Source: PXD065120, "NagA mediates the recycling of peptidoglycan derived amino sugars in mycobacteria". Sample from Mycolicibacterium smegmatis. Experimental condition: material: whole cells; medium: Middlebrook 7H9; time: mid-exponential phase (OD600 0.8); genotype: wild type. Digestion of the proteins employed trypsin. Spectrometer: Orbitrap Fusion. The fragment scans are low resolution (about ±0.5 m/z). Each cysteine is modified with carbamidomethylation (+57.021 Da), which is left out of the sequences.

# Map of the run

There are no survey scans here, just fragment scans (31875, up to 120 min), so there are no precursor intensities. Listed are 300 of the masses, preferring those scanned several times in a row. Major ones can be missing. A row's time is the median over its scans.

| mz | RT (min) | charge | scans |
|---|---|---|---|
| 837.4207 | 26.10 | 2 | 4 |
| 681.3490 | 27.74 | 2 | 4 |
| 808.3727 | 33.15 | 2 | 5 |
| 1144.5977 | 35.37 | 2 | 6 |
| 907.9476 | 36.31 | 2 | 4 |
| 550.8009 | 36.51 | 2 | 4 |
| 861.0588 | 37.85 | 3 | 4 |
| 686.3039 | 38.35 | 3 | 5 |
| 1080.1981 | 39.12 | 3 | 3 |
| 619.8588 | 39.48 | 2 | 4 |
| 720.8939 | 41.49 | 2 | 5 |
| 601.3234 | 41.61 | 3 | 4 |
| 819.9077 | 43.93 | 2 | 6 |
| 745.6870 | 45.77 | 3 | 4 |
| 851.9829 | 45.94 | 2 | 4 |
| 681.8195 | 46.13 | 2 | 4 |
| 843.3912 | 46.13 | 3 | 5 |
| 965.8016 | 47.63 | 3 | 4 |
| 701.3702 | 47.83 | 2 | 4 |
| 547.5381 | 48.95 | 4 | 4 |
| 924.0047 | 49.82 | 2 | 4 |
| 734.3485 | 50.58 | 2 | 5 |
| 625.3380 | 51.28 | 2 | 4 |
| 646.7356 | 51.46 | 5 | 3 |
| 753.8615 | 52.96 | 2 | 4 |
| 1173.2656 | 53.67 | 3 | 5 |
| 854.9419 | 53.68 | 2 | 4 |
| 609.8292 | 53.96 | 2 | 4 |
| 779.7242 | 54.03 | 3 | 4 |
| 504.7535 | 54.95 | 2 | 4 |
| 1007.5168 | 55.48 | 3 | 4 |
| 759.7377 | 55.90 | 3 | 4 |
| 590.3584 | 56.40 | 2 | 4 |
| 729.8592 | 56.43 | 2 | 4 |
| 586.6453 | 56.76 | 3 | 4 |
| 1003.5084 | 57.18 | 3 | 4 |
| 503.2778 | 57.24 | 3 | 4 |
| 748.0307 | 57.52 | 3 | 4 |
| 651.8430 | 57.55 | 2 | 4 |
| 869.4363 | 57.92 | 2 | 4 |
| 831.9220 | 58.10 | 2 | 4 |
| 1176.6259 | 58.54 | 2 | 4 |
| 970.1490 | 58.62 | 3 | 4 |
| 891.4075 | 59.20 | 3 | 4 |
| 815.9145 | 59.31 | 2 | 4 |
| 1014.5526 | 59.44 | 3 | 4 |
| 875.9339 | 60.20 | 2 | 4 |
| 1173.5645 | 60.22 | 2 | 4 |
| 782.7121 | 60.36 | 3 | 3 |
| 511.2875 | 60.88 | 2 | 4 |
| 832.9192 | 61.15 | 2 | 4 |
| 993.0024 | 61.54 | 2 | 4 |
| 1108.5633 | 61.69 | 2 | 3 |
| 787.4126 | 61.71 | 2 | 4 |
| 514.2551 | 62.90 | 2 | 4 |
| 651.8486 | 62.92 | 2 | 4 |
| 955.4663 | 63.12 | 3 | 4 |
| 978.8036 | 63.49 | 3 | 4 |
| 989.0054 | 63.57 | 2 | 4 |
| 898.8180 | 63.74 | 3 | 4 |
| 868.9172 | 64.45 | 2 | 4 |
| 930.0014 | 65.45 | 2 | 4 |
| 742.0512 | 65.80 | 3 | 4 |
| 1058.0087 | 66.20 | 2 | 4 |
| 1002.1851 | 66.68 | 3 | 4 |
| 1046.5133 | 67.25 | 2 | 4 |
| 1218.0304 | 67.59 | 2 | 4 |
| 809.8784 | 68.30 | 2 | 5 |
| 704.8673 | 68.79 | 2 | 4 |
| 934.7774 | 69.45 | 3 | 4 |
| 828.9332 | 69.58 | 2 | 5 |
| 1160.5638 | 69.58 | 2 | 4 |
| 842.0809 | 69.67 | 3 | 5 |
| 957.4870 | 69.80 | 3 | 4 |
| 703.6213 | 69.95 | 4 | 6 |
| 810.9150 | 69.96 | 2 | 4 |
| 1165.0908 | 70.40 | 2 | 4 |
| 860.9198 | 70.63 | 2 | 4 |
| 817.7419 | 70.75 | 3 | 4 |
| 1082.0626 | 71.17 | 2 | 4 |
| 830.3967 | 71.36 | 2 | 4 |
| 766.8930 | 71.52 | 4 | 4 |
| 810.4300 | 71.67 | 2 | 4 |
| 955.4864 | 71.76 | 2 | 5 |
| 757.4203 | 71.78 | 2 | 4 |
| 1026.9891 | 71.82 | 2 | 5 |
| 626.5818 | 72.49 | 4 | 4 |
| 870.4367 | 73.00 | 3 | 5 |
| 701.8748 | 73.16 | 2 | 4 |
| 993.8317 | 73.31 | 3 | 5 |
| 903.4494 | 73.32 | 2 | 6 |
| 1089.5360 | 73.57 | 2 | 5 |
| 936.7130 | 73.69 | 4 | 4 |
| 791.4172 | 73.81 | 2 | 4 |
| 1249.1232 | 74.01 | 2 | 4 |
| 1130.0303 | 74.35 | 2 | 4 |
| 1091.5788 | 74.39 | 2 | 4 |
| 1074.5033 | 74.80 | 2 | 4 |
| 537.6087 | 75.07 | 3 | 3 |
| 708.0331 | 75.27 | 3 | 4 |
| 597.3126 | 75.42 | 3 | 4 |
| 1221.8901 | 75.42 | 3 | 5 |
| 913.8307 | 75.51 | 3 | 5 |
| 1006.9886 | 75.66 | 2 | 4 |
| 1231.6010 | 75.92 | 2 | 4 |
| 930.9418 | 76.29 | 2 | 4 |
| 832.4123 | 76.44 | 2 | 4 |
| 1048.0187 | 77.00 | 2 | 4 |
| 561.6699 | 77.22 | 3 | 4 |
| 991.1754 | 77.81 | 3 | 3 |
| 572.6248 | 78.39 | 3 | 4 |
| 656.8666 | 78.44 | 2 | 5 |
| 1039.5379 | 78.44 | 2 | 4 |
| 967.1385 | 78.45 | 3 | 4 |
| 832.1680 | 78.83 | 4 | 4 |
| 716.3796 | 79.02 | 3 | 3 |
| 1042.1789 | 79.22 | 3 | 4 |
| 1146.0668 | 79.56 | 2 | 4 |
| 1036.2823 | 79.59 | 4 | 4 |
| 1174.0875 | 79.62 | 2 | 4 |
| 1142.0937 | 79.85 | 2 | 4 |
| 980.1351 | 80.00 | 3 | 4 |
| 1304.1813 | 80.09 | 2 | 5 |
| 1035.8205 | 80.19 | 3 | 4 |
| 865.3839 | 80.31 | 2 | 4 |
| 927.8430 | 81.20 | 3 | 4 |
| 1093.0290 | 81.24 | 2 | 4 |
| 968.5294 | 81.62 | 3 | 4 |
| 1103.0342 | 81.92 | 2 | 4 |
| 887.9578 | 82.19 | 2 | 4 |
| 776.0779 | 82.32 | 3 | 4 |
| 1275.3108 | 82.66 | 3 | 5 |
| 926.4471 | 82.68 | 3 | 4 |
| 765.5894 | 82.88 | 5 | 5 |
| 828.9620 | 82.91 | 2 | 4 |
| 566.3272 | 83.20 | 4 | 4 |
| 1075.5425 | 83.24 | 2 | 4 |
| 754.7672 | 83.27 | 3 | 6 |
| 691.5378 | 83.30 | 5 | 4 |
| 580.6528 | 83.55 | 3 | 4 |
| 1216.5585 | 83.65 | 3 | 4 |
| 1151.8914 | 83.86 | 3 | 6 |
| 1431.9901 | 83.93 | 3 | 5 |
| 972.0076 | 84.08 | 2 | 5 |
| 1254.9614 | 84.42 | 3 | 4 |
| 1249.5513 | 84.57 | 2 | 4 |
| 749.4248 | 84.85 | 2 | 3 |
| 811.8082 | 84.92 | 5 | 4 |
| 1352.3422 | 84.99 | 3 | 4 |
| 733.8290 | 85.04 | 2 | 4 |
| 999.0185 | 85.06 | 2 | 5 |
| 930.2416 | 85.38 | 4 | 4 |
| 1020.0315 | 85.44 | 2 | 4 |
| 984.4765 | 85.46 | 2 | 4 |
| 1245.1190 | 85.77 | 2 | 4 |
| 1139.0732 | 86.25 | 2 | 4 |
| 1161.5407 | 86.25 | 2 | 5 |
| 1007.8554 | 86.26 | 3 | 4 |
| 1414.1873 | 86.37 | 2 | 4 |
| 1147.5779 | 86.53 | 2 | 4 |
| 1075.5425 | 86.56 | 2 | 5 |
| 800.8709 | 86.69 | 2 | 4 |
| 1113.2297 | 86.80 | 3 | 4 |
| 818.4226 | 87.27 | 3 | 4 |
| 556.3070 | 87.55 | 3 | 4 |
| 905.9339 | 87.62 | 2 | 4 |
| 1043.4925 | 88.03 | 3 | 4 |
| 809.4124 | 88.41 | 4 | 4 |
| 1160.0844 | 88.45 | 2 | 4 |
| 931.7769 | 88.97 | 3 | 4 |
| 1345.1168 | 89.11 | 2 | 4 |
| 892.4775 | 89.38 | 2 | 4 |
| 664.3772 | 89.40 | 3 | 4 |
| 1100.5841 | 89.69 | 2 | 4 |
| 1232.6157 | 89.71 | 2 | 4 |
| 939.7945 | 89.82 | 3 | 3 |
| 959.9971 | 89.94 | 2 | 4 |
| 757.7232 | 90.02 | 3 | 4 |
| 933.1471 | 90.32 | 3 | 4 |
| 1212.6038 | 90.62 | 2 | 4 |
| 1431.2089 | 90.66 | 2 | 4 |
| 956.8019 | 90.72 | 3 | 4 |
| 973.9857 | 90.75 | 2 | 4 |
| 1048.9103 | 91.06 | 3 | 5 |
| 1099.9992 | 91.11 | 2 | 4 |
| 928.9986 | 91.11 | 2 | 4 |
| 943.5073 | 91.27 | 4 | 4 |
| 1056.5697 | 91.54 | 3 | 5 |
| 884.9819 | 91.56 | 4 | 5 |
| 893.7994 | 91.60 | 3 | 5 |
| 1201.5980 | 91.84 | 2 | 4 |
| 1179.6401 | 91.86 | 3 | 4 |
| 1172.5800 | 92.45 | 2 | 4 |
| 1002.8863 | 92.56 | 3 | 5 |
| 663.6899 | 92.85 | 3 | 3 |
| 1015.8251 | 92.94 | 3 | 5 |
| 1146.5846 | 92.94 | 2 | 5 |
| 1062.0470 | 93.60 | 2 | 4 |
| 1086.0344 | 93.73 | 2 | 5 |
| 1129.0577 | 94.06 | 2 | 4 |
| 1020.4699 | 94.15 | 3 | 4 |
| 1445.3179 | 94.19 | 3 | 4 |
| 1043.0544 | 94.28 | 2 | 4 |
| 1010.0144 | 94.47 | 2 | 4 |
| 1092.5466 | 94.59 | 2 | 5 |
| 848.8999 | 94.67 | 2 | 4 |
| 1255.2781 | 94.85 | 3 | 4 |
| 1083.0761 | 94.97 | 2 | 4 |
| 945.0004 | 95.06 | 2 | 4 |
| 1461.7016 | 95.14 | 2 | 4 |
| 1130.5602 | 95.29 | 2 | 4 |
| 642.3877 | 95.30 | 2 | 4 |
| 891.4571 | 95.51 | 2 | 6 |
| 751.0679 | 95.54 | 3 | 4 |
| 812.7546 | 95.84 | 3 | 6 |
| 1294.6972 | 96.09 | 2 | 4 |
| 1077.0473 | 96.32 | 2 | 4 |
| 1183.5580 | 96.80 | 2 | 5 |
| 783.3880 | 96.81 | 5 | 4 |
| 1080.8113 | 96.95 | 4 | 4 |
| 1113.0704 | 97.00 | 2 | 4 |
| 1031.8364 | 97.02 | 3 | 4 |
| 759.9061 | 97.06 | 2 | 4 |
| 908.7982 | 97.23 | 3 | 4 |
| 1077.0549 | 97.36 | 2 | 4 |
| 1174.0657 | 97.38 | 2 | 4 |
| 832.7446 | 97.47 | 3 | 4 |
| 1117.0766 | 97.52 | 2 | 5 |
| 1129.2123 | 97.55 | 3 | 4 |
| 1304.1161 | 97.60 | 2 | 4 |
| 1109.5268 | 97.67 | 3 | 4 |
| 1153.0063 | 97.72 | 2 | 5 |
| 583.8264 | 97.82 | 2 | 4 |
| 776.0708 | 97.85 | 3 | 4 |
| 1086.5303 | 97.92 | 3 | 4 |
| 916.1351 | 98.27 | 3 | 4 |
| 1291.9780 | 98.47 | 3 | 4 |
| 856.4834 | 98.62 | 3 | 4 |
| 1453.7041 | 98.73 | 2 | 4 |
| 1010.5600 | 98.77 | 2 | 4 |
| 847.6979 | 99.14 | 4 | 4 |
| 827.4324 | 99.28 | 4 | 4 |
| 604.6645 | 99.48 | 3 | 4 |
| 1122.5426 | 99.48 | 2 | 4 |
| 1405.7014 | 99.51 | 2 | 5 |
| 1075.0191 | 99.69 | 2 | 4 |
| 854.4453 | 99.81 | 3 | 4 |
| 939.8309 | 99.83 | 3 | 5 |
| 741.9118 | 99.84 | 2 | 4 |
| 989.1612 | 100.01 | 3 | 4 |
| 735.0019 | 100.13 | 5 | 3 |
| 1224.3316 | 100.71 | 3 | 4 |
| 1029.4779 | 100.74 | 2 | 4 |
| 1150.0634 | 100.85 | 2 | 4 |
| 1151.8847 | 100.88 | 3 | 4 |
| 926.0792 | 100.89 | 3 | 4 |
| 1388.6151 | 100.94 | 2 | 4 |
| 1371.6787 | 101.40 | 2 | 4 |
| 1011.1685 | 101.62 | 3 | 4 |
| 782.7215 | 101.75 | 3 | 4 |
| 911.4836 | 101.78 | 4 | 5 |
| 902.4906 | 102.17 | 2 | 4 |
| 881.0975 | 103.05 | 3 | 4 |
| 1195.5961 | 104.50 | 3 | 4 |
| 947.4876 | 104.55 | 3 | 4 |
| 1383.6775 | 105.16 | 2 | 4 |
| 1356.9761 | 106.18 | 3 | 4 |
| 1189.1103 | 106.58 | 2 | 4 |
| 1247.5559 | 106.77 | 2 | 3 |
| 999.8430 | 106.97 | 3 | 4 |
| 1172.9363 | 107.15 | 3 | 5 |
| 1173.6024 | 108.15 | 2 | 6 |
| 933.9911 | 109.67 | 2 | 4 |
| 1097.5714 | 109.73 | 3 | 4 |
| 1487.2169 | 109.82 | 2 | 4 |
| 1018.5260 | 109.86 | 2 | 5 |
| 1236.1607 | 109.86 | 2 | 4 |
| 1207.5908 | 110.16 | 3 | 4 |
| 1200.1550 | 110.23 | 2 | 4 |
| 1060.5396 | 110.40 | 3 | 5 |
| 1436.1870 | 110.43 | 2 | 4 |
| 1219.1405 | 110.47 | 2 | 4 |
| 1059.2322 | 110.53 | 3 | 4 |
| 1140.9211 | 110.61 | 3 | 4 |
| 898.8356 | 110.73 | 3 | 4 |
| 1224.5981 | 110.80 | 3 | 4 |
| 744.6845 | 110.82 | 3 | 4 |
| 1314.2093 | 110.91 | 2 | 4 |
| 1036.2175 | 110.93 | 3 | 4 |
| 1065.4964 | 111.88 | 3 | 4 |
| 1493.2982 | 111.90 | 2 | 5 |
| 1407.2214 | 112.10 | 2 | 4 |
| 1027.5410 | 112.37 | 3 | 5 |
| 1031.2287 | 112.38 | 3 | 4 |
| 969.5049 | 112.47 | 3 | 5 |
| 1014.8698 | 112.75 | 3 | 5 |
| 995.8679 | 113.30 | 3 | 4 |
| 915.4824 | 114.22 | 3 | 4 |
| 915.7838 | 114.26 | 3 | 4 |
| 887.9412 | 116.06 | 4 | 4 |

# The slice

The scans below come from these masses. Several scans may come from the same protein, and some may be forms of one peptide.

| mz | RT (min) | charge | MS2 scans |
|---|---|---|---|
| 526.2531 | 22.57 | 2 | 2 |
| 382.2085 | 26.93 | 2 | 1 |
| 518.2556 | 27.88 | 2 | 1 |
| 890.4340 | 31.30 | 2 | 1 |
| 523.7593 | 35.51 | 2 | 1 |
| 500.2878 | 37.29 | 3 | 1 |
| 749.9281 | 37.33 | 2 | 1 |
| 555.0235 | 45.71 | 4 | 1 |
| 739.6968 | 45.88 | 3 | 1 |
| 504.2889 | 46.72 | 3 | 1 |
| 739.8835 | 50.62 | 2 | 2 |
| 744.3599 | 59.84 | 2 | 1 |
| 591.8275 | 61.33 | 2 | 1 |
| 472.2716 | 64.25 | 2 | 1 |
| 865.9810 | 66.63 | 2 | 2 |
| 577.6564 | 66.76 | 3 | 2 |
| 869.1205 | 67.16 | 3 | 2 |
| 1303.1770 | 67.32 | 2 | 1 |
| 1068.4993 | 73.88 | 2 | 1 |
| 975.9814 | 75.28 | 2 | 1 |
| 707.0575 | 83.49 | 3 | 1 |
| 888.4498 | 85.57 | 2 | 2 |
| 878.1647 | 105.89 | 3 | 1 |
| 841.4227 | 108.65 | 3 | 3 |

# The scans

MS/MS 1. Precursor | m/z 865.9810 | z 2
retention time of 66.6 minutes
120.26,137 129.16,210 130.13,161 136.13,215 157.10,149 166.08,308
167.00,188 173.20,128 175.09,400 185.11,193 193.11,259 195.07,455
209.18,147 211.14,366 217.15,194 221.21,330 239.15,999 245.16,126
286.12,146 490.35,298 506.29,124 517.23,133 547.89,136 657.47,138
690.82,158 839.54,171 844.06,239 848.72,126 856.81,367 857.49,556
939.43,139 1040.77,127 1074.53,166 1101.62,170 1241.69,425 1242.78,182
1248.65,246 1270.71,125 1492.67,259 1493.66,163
Match: GYLRPSTVAELGALAGR - 90%
Source protein: Aminotransferase class-III (MSMEG_5211, A0R2R8)
Annotated peaks: 857.49: y9; 1241.69: y13; 175.09: y1; 856.81: p-H2O²⁺; 221.21: b2; 490.35: b4; 193.11: a2; 136.13: Imm-Y; 1242.78: y13 isotope; 839.54: y9-H2O; 1074.53: b10; 157.10: y1-H2O; 286.12: y3-NH3; 657.47: y7

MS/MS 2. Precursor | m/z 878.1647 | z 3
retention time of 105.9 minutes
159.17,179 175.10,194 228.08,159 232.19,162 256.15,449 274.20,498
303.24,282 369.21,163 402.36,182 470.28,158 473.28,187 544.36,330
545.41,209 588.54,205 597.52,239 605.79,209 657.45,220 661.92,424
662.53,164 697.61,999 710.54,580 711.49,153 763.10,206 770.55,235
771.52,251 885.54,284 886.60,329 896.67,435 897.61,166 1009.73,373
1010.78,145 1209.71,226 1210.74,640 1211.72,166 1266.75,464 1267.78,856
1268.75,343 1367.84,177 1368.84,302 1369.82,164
Match: AFHAVRPLSVDEAMVLWPLLVLR - 90%
Source protein: Aminotransferase class-III (MSMEG_5211, A0R2R8)
Annotated peaks: 697.61: b13²⁺; 710.54: y6; 896.67: y7; 661.92: b12²⁺; 1009.73: y8; 597.52: b11²⁺; 763.10: b14²⁺; 588.54: b11-H2O²⁺; 175.10: y1; 159.17: Imm-W; 897.61: y7 isotope; 369.21: y3-H2O; 711.49: y6 isotope

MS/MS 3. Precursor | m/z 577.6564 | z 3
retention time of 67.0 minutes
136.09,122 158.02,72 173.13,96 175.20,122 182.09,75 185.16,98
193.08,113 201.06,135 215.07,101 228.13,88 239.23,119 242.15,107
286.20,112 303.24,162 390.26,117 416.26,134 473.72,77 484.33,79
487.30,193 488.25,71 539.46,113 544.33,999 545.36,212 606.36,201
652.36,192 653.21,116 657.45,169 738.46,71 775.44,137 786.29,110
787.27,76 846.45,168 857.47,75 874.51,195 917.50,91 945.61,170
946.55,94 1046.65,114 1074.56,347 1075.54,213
Same neutral mass as scan 1, in a different charge state and at about the same time. The peaks in common include scan 1's b10, y1, y7 and y9.
Match: GYLRPSTVAELGALAGR - 99%
Source protein: Aminotransferase class-III (MSMEG_5211, A0R2R8)
Annotated peaks: 544.33: y6; 1074.56: b10; 1075.54: b10 isotope; 545.36: y6 isotope; 874.51: b8; 487.30: y5; 945.61: b9; 657.45: y7; 303.24: y3; 775.44: b7; 416.26: y4; 175.20: y1; 136.09: Imm-Y; 193.08: a2; 286.20: y3-NH3; 215.07: y2-NH3; 946.55: b9 isotope; 473.72: b9²⁺; 857.47: y9; 158.02: y1-NH3; 488.25: y5 isotope

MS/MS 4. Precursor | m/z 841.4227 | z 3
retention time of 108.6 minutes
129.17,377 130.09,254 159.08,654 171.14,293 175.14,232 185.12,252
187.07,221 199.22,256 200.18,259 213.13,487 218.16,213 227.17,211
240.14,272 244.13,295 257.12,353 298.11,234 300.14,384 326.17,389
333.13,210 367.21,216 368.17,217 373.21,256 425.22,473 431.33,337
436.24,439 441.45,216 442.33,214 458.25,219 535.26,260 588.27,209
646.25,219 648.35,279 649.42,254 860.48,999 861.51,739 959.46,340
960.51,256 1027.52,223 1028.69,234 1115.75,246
Match: LGEWFWGFQQQGVVPDIVSMAK - 90%
Source protein: Aminotransferase class-III (MSMEG_5211, A0R2R8)
Annotated peaks: 860.48: y8; 159.08: Imm-W; 436.24: y4; 300.14: b3; 129.17: y1-H2O; 959.46: y9; 171.14: b2; 648.35: y6; 535.26: y5; 200.18: y2-H2O; 960.51: y9 isotope; 1115.75: y11; 175.14: y3²⁺; 458.25: a4; 218.16: y2

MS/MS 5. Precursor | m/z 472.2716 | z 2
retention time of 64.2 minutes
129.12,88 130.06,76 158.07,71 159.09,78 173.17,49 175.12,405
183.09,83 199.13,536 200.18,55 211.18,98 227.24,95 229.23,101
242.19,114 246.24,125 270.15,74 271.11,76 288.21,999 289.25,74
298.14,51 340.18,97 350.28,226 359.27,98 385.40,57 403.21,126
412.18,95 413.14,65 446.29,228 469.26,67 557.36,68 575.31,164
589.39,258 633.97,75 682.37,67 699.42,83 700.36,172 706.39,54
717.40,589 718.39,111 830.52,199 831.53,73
Match: ILQWDLR - 99%
Source protein: Aminotransferase class-III (MSMEG_5211, A0R2R8)
Annotated peaks: 288.21: y2; 717.40: y5; 199.13: a2; 175.12: y1; 589.39: y4; 350.28: y5-H2O²⁺; 830.52: y6; 700.36: y5-NH3; 403.21: y3; 718.39: y5 isotope; 359.27: y5²⁺; 227.24: b2; 699.42: y5-H2O; 159.09: Imm-W; 271.11: y2-NH3; 270.15: y2-H2O; 831.53: y6 isotope; 158.07: y1-NH3

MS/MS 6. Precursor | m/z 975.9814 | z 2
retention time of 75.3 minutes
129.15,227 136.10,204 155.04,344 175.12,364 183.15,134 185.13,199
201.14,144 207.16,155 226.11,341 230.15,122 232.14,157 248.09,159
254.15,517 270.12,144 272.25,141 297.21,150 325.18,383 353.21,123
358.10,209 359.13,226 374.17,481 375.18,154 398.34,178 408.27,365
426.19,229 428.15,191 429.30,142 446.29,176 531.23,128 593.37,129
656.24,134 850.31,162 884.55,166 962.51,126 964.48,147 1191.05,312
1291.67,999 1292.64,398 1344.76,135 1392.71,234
Match: AYPGVATPTEAFSAVDAGAR - 90%
Source protein: 2-dehydro-3-deoxy-6-phosphogalactonate aldolase (MSMEG_6176, A0R5F8)
Annotated peaks: 1291.67: y13; 374.17: y4; 175.12: y1; 1392.71: y14; 136.10: Imm-Y; 207.16: a2; 375.18: y4 isotope; 964.48: y10; 531.23: a6

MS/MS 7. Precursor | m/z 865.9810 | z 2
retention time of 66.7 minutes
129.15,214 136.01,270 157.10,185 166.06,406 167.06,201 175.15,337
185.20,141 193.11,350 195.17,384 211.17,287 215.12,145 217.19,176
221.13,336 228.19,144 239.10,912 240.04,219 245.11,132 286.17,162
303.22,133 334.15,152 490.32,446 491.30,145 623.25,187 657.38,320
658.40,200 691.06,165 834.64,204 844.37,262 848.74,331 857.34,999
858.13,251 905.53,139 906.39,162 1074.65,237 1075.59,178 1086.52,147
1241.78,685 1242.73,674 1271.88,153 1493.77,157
Same precursor as scan 1 and at about the same time. The peaks in common include that scan's b2, b4, b10, y1, y7 and y13.
Match: GYLRPSTVAELGALAGR - 99%
Source protein: Aminotransferase class-III (MSMEG_5211, A0R2R8)
Annotated peaks: 1241.78: y13; 1242.73: y13 isotope; 490.32: b4; 193.11: a2; 175.15: y1; 221.13: b2; 657.38: y7; 136.01: Imm-Y; 1074.65: b10; 157.10: y1-H2O; 1075.59: b10 isotope; 286.17: y3-NH3; 1493.77: y15-NH3; 334.15: b3; 491.30: b4 isotope; 215.12: y2-NH3; 303.22: y3

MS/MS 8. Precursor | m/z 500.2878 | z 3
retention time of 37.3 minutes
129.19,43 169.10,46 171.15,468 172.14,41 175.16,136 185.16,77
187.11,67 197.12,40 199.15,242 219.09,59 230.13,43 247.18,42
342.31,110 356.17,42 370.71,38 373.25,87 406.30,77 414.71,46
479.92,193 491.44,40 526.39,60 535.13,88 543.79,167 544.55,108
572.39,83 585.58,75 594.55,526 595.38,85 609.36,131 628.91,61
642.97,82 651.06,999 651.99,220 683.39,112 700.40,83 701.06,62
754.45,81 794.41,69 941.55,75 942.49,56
Match: VVLTQFGQPRPTR - 99%
Source protein: Aminotransferase class-III (MSMEG_5211, A0R2R8)
Annotated peaks: 651.06: y11²⁺; 594.55: y10²⁺; 171.15: a2; 199.15: b2; 479.92: y8²⁺; 543.79: y9²⁺; 175.16: y1; 609.36: y5-NH3; 535.13: y9-H2O²⁺ or y9-NH3²⁺; 373.25: y3; 700.40: y12²⁺; 754.45: y6; 406.30: y7²⁺; 941.55: y8-NH3; 794.41: y7-NH3; 187.11: y3²⁺; 942.49: y8-NH3 isotope; 356.17: y3-NH3

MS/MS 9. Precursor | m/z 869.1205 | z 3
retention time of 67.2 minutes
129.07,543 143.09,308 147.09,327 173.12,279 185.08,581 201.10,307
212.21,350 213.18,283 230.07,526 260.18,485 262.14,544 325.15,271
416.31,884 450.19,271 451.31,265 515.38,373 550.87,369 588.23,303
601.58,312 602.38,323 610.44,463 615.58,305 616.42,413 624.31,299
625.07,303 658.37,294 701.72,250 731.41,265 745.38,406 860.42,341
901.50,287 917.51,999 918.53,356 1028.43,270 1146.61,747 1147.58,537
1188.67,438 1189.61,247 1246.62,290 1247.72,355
Match: AASLGSQQDKNFLVTQGDETVGVLK - 99%
Source protein: Aminotransferase class-III (MSMEG_5211, A0R2R8)
Annotated peaks: 917.51: y9; 416.31: y4; 1146.61: y11; 129.07: y1-H2O; 1147.58: y11 isotope; 230.07: b3; 260.18: y2; 1188.67: y22²⁺; 616.42: y6; 745.38: y7; 515.38: y5; 550.87: b11²⁺; 918.53: y9 isotope; 1247.72: b12; 860.42: y8; 147.09: y1; 143.09: b2; 624.31: b12²⁺; 325.15: b4-H2O

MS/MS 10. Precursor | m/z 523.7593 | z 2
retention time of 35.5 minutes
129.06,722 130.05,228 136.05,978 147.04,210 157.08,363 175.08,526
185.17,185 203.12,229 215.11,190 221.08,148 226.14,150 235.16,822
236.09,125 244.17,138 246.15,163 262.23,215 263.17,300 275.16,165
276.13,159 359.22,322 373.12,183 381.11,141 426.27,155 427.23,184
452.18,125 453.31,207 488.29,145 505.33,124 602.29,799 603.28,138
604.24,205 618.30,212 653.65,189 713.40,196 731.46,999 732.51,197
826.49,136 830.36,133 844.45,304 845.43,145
Match: SDIENELAR - 99%
Source protein: Aminotransferase class-III (MSMEG_5211, A0R2R8)
Annotated peaks: 731.46: y6; 602.29: y5; 175.08: y1 or a2; 157.08: y1-H2O; 359.22: y3; 844.45: y7; 203.12: b2; 732.51: y6 isotope; 427.23: b4-H2O; 246.15: y2; 488.29: y4; 845.43: y7 isotope; 603.28: y5 isotope

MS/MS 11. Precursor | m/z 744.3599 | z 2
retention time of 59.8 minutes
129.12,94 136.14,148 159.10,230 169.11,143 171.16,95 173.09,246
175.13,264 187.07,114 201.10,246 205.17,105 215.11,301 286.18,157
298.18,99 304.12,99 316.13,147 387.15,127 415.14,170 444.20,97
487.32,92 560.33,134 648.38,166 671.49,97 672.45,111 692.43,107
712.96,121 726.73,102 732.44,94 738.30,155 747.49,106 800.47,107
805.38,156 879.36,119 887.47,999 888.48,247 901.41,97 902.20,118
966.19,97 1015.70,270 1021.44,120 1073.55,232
Match: VDAEWPTLSQGER - 99%
Source protein: ABC-type molybdenum transport system, ATPase component/photorepair protein PhrA (MSMEG_3215, A0QX91)
Annotated peaks: 887.47: y8; 215.11: b2; 175.13: y1; 888.48: y8 isotope; 1073.55: y9; 159.10: Imm-W; 415.14: b4; 286.18: b3; 387.15: a4; 187.07: a2; 304.12: y2; 444.20: y8²⁺

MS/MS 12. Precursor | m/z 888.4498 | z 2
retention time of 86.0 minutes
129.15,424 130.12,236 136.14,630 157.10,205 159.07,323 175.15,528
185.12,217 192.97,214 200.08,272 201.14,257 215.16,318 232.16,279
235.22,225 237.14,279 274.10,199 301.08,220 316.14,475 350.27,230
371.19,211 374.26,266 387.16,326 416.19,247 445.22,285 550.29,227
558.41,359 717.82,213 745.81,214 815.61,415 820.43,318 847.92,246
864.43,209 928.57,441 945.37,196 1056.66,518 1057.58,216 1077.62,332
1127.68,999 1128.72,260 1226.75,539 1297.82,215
Match: YADEAVAQIQELAAAGR - 99%
Source protein: Aminotransferase class-III (MSMEG_5211, A0R2R8)
Annotated peaks: 1127.68: y11; 1226.75: y12; 175.15: y1; 1056.66: y10; 928.57: y9; 815.61: y8; 558.41: y6; 215.16: y2-NH3; 445.22: y5; 232.16: y2; 374.26: y4; 1128.72: y11 isotope; 350.27: b3; 550.29: b5; 235.22: b2; 1057.58: y10 isotope; 1297.82: y13; 157.10: y1-H2O

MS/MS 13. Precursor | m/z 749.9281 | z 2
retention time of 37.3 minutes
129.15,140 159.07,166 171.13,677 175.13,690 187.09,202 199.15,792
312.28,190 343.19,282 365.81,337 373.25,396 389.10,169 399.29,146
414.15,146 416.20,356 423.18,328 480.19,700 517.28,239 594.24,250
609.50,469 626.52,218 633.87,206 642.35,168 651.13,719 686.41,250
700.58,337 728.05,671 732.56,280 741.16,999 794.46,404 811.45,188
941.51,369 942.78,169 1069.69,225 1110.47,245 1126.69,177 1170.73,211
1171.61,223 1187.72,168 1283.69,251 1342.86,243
The same neutral mass as scan 8, in a different charge state and at about the same time. The peaks in common include that scan's b2, y1, y3, y8²⁺, y10²⁺, y11²⁺ and y12²⁺.
Match: VVLTQFGQPRPTR - 99%
Source protein: Aminotransferase class-III (MSMEG_5211, A0R2R8)
Annotated peaks: 741.16: p-H2O²⁺; 199.15: b2; 651.13: y11²⁺; 480.19: y8²⁺; 175.13: y1; 171.13: a2; 373.25: y3; 700.58: y12²⁺; 1283.69: y11-NH3; 594.24: y10²⁺; 1069.69: y9-NH3; 626.52: y5; 1170.73: y10-NH3; 312.28: b3; 811.45: y7; 1126.69: b10; 1187.72: y10

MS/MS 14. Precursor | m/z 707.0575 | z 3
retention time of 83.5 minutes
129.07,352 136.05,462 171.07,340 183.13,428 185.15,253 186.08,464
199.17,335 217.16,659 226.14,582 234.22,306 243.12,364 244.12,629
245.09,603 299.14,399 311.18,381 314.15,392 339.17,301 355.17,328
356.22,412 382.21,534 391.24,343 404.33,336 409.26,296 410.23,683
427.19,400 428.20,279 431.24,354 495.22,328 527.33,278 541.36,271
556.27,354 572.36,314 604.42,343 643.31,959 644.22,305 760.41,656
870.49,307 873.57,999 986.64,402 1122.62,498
Match: MLELGVIIQPTGDHQNILK - 90%
Source protein: Aminotransferase class-III (MSMEG_5211, A0R2R8)
Annotated peaks: 873.57: y16²⁺; 643.31: b6; 217.16: a2; 1122.62: y10; 129.07: y1-H2O; 355.17: y3-H2O; 644.22: b6 isotope; 527.33: b5-NH3

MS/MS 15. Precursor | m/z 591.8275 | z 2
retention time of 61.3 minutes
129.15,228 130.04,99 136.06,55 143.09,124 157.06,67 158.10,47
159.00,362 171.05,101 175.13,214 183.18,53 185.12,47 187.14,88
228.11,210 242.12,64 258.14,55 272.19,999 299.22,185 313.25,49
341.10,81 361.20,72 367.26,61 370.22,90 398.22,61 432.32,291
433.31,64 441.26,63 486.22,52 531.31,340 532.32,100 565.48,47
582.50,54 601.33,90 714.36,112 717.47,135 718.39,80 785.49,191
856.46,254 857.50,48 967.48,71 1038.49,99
Match: GLGVAAIDVDPR - 99%
Source protein: Purine nucleoside phosphorylase (MSMEG_4221, A0R010)
Annotated peaks: 272.19: y2; 856.46: y8; 175.13: y1; 228.11: b3; 785.49: y7; 299.22: a4; 143.09: a2; 714.36: y6; 171.05: b2; 370.22: a5 or y3-NH3; 601.33: y5; 157.06: y1-H2O; 441.26: a6; 398.22: b5; 582.50: b7; 486.22: y4; 857.50: y8 isotope

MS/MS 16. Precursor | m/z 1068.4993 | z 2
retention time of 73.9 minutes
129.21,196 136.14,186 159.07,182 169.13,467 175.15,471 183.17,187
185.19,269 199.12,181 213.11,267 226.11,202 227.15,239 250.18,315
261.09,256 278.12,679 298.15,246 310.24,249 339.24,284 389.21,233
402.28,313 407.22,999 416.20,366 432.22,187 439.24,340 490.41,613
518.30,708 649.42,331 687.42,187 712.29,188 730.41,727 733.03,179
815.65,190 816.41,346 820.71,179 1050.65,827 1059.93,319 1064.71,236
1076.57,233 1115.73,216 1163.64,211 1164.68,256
Match: NYEVPEAM[Oxidation]AAEVEASLPGSR - 90%
Source protein: Purine nucleoside phosphorylase (MSMEG_4221, A0R010)
Annotated peaks: 407.22: b3; 278.12: b2; 175.15: y1; 416.20: y4; 816.41: y8; 1059.93: p-H2O²⁺; 250.18: a2; 261.09: b2-NH3; 389.21: b3-H2O; 1115.73: y11; 687.42: y7; 136.14: Imm-Y

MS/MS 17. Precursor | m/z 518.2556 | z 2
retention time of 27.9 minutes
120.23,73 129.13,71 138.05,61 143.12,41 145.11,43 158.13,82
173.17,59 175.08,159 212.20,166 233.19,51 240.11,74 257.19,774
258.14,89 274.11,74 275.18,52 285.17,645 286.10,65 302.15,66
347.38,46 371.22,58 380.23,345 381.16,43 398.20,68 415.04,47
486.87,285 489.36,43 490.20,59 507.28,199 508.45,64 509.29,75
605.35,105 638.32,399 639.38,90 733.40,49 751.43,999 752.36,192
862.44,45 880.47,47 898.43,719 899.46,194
Match: HFLMSTSGR - 99%
Source protein: Aminotransferase class-III (MSMEG_5211, A0R2R8)
Annotated peaks: 751.43: y7; 257.19: a2; 898.43: y8; 285.17: b2; 638.32: y6; 380.23: b3-H2O; 507.28: y5; 899.46: y8 isotope; 752.36: y7 isotope; 175.08: y1; 639.38: y6 isotope; 158.13: y1-NH3; 509.29: p-H2O²⁺; 120.23: Imm-F; 398.20: b3; 302.15: y3-NH3; 508.45: y5 isotope; 490.20: y5-NH3; 733.40: y7-H2O; 880.47: y8-H2O; 489.36: y5-H2O; 381.16: b3-H2O isotope

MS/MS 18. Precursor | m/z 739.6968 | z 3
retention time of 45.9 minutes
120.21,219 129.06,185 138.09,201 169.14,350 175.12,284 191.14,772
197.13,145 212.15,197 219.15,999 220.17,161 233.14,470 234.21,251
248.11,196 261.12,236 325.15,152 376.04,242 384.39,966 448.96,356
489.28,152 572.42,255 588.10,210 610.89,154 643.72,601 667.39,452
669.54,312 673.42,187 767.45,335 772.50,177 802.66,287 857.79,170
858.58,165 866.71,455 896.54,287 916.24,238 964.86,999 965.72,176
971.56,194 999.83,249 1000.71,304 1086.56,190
Match: AFAPVQEHYYDEPPRIER - 99%
Source protein: Aminotransferase class-III (MSMEG_5211, A0R2R8)
Annotated peaks: 219.15: b2; 964.86: y15²⁺; 384.39: y6²⁺; 191.14: a2; 643.72: y15³⁺; 866.71: y13²⁺; 667.39: y16³⁺; 448.96: y7²⁺; 767.45: y6; 669.54: y10²⁺; 802.66: y12²⁺; 896.54: y7; 175.12: y1; 999.83: y16²⁺; 916.24: y14²⁺; 120.21: Imm-F; 588.10: y9²⁺

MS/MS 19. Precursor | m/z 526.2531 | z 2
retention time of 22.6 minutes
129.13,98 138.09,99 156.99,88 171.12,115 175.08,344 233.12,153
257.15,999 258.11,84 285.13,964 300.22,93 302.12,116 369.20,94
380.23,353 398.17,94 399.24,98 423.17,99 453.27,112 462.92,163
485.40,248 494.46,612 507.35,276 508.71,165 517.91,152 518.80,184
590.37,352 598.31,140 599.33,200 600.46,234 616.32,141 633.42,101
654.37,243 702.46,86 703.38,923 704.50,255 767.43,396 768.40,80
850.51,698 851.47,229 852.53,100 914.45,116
Compared with scan 17, the neutral mass is about 16.00 Da heavier. Shared peaks include scan 17's b2, b3, y1 and y5. Shifted by that mass: scan 17's y6 to 654.37, y7 to 767.43, y8 to 914.45.
Match: HFLM[Oxidation]STSGR - 99%
Source protein: Aminotransferase class-III (MSMEG_5211, A0R2R8)
Annotated peaks: 257.15: a2; 285.13: b2; 767.43: y7; 380.23: b3-H2O; 175.08: y1; 507.35: y5; 654.37: y6; 302.12: y3-NH3; 914.45: y8; 398.17: b3; 768.40: y7 isotope

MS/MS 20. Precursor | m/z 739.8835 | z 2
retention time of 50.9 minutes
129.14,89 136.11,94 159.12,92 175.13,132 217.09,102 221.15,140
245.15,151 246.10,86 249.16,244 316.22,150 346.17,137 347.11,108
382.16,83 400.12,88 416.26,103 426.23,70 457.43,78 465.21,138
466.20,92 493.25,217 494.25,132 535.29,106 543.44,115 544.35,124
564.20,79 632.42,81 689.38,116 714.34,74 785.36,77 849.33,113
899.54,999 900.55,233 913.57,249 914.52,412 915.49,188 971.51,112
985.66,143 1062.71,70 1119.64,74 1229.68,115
Match: STGNGYPLGAVVTSR - 99%
Source protein: Aminotransferase class-III (MSMEG_5211, A0R2R8)
Annotated peaks: 899.54: y9; 900.55: y9 isotope; 245.15: y2-NH3; 346.17: y3-NH3; 175.13: y1; 544.35: y5-NH3; 689.38: y7; 543.44: y5-H2O; 136.11: Imm-Y; 400.12: b5-NH3; 632.42: y6; 785.36: y8-NH3; 1119.64: y11; 1062.71: y10

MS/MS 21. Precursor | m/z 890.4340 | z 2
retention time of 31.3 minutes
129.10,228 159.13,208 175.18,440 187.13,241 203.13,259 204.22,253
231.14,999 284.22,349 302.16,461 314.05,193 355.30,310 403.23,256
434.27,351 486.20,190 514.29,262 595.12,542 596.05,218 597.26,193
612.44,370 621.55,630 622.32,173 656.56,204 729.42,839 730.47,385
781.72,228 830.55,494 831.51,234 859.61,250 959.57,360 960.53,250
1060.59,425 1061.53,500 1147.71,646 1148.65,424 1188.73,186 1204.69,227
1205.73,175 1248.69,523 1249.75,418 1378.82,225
Match: TEATETSTETPVVTASR - 99%
Source protein: Nuclear transport factor 2 (NTF2) domain superfamily protein (MSMEG_5867, A0R4K6)
Annotated peaks: 231.14: b2; 729.42: y7; 1147.71: y11; 1248.69: y12; 830.55: y8; 302.16: b3; 175.18: y1; 1060.59: y10; 1148.65: y11 isotope; 1249.75: y12 isotope; 730.47: y7 isotope; 959.57: y9; 434.27: y4; 284.22: b3-H2O; 514.29: b5-H2O; 203.13: a2; 403.23: b4; 960.53: y9 isotope; 831.51: y8 isotope

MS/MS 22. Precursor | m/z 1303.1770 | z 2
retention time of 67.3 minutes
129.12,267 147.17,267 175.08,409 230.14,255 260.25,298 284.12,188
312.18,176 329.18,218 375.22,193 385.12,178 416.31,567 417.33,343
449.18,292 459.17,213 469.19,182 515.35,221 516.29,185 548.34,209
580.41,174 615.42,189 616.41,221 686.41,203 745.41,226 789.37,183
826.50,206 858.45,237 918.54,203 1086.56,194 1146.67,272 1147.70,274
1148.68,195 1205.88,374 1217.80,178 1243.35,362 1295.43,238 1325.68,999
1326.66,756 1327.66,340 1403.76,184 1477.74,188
Same neutral mass as scan 9, in a different charge state and at about the same time. Shared peaks include scan 9's b3, y1, y2, y4, y5, y6, y7 and y11.
Match: AASLGSQQDKNFLVTQGDETVGVLK - 90%
Source protein: Aminotransferase class-III (MSMEG_5211, A0R2R8)
Annotated peaks: 416.31: y4; 260.25: y2; 1146.67: y11; 129.12: y1-H2O; 147.17: y1; 230.14: b3; 858.45: b9; 745.41: y7; 515.35: y5; 616.41: y6; 615.42: b7; 469.19: b6-H2O

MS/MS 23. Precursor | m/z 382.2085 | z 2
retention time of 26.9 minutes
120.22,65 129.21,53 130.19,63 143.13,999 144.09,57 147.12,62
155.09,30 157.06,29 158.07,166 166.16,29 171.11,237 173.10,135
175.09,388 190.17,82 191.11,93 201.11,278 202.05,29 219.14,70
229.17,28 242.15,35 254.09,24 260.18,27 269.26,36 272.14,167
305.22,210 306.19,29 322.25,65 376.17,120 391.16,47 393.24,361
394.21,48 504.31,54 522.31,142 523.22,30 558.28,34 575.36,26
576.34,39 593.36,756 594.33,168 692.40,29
Match: AVAEAFR - 99%
Source protein: Aminotransferase class-III (MSMEG_5211, A0R2R8)
Annotated peaks: 143.13: a2; 593.36: y5; 175.09: y1; 393.24: y3; 171.11: b2; 305.22: y2-NH3; 594.33: y5 isotope; 158.07: y1-NH3; 522.31: y4; 376.17: y3-NH3; 322.25: y2; 120.22: Imm-F; 504.31: y4-H2O; 394.21: y3 isotope; 576.34: y5-NH3; 242.15: b3; 523.22: y4 isotope; 157.06: y1-H2O; 692.40: y6; 575.36: y5-H2O

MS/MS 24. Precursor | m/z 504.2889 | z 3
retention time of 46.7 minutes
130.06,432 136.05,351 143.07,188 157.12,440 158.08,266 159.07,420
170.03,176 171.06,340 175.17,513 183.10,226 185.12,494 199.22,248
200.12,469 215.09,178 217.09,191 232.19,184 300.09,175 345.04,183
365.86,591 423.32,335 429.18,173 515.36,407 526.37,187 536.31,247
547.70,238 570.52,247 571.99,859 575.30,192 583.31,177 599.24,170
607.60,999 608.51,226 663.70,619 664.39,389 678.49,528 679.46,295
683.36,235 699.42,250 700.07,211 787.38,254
Match: LAIAAAGRPDVVAMR - 99%
Source protein: Aminotransferase class-III (MSMEG_5211, A0R2R8)
Annotated peaks: 607.60: y12²⁺; 571.99: y11²⁺; 663.70: y13²⁺; 175.17: y1; 185.12: b2; 157.12: a2 or y1-H2O; 787.38: y7; 699.42: y14²⁺; 536.31: y10²⁺; 575.30: y5

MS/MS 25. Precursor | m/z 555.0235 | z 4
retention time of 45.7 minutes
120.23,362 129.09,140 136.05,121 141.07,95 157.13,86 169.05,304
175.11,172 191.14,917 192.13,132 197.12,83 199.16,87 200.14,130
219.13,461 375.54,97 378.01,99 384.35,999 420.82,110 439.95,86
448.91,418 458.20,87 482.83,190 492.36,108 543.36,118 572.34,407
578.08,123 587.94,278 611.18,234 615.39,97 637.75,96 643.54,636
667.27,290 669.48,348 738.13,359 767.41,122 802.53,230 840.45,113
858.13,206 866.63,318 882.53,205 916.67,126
The same neutral mass as scan 18, in a different charge state and at about the same time. Shared peaks include scan 18's y6²⁺, y7²⁺, y9²⁺, y10²⁺, y12²⁺, y13²⁺, y15³⁺ and y16³⁺.
Match: AFAPVQEHYYDEPPRIER - 99%
Source protein: Aminotransferase class-III (MSMEG_5211, A0R2R8)
Annotated peaks: 384.35: y6²⁺; 191.14: a2; 643.54: y15³⁺; 219.13: b2; 448.91: y7²⁺; 120.23: Imm-F; 738.13: y11²⁺; 669.48: y10²⁺; 866.63: y13²⁺; 667.27: y16³⁺; 587.94: y9²⁺; 611.18: y14³⁺; 802.53: y12²⁺; 175.11: y1; 578.08: y13³⁺; 767.41: y6; 136.05: Imm-Y; 492.36: y11³⁺; 157.13: y1-H2O

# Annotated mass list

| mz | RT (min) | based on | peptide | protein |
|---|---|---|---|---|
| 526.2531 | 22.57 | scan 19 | HFLM[Oxidation]STSGR | Aminotransferase class-III (A0R2R8) |
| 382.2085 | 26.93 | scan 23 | AVAEAFR | Aminotransferase class-III (A0R2R8) |
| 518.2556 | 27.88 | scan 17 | HFLMSTSGR | Aminotransferase class-III (A0R2R8) |
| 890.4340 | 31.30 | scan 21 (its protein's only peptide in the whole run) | TEATETSTETPVVTASR | Nuclear transport factor 2 (NTF2) domain superfamily protein (A0R4K6) (rests on one peptide) |
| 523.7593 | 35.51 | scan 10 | SDIENELAR | Aminotransferase class-III (A0R2R8) |
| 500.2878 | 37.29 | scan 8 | VVLTQFGQPRPTR | Aminotransferase class-III (A0R2R8) |
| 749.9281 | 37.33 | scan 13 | VVLTQFGQPRPTR | Aminotransferase class-III (A0R2R8) |
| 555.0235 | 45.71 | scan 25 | AFAPVQEHYYDEPPRIER | Aminotransferase class-III (A0R2R8) |
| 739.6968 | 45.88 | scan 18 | AFAPVQEHYYDEPPRIER | Aminotransferase class-III (A0R2R8) |
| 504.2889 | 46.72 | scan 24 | LAIAAAGRPDVVAMR | Aminotransferase class-III (A0R2R8) |
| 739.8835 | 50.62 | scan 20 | STGNGYPLGAVVTSR | Aminotransferase class-III (A0R2R8) |
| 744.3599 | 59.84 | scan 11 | VDAEWPTLSQGER | ABC-type molybdenum transport system, ATPase component/photorepair protein PhrA (A0QX91) |
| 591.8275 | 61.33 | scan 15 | GLGVAAIDVDPR | Purine nucleoside phosphorylase (A0R010) |
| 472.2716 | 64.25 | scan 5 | ILQWDLR | Aminotransferase class-III (A0R2R8) |
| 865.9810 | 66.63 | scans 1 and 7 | GYLRPSTVAELGALAGR | Aminotransferase class-III (A0R2R8) |
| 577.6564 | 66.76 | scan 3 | GYLRPSTVAELGALAGR | Aminotransferase class-III (A0R2R8) |
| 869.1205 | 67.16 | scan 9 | AASLGSQQDKNFLVTQGDETVGVLK | Aminotransferase class-III (A0R2R8) |
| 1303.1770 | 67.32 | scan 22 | AASLGSQQDKNFLVTQGDETVGVLK | Aminotransferase class-III (A0R2R8) |
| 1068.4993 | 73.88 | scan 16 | NYEVPEAM[Oxidation]AAEVEASLPGSR | Purine nucleoside phosphorylase (A0R010) |
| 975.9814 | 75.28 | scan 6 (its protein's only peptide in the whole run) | AYPGVATPTEAFSAVDAGAR | 2-dehydro-3-deoxy-6-phosphogalactonate aldolase (A0R5F8) (rests on one peptide) |
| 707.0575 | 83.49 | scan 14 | MLELGVIIQPTGDHQNILK | Aminotransferase class-III (A0R2R8) |
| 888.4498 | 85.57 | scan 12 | YADEAVAQIQELAAAGR | Aminotransferase class-III (A0R2R8) |
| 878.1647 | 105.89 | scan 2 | AFHAVRPLSVDEAMVLWPLLVLR | Aminotransferase class-III (A0R2R8) |
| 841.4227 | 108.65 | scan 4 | LGEWFWGFQQQGVVPDIVSMAK | Aminotransferase class-III (A0R2R8) |

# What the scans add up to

- Scans 1, 2, 3, 4, 5, 7, 8, 9, 10, 12, 13, 14, 17, 18, 19, 20, 22, 23, 24 and 25: 14 peptides of Aminotransferase class-III (MSMEG_5211, A0R2R8). These scans cover residues 42-66, 139-155, 171-177, 285-307, 406-414, 423-435, 562-579, 583-591, 666-680, 732-748, 798-841 and 932-950 of its 977 residues.
- Scans 15 and 16: 2 peptides of Purine nucleoside phosphorylase (MSMEG_4221, A0R010). These scans cover residues 154-173 and 195-206 of its 237 residues.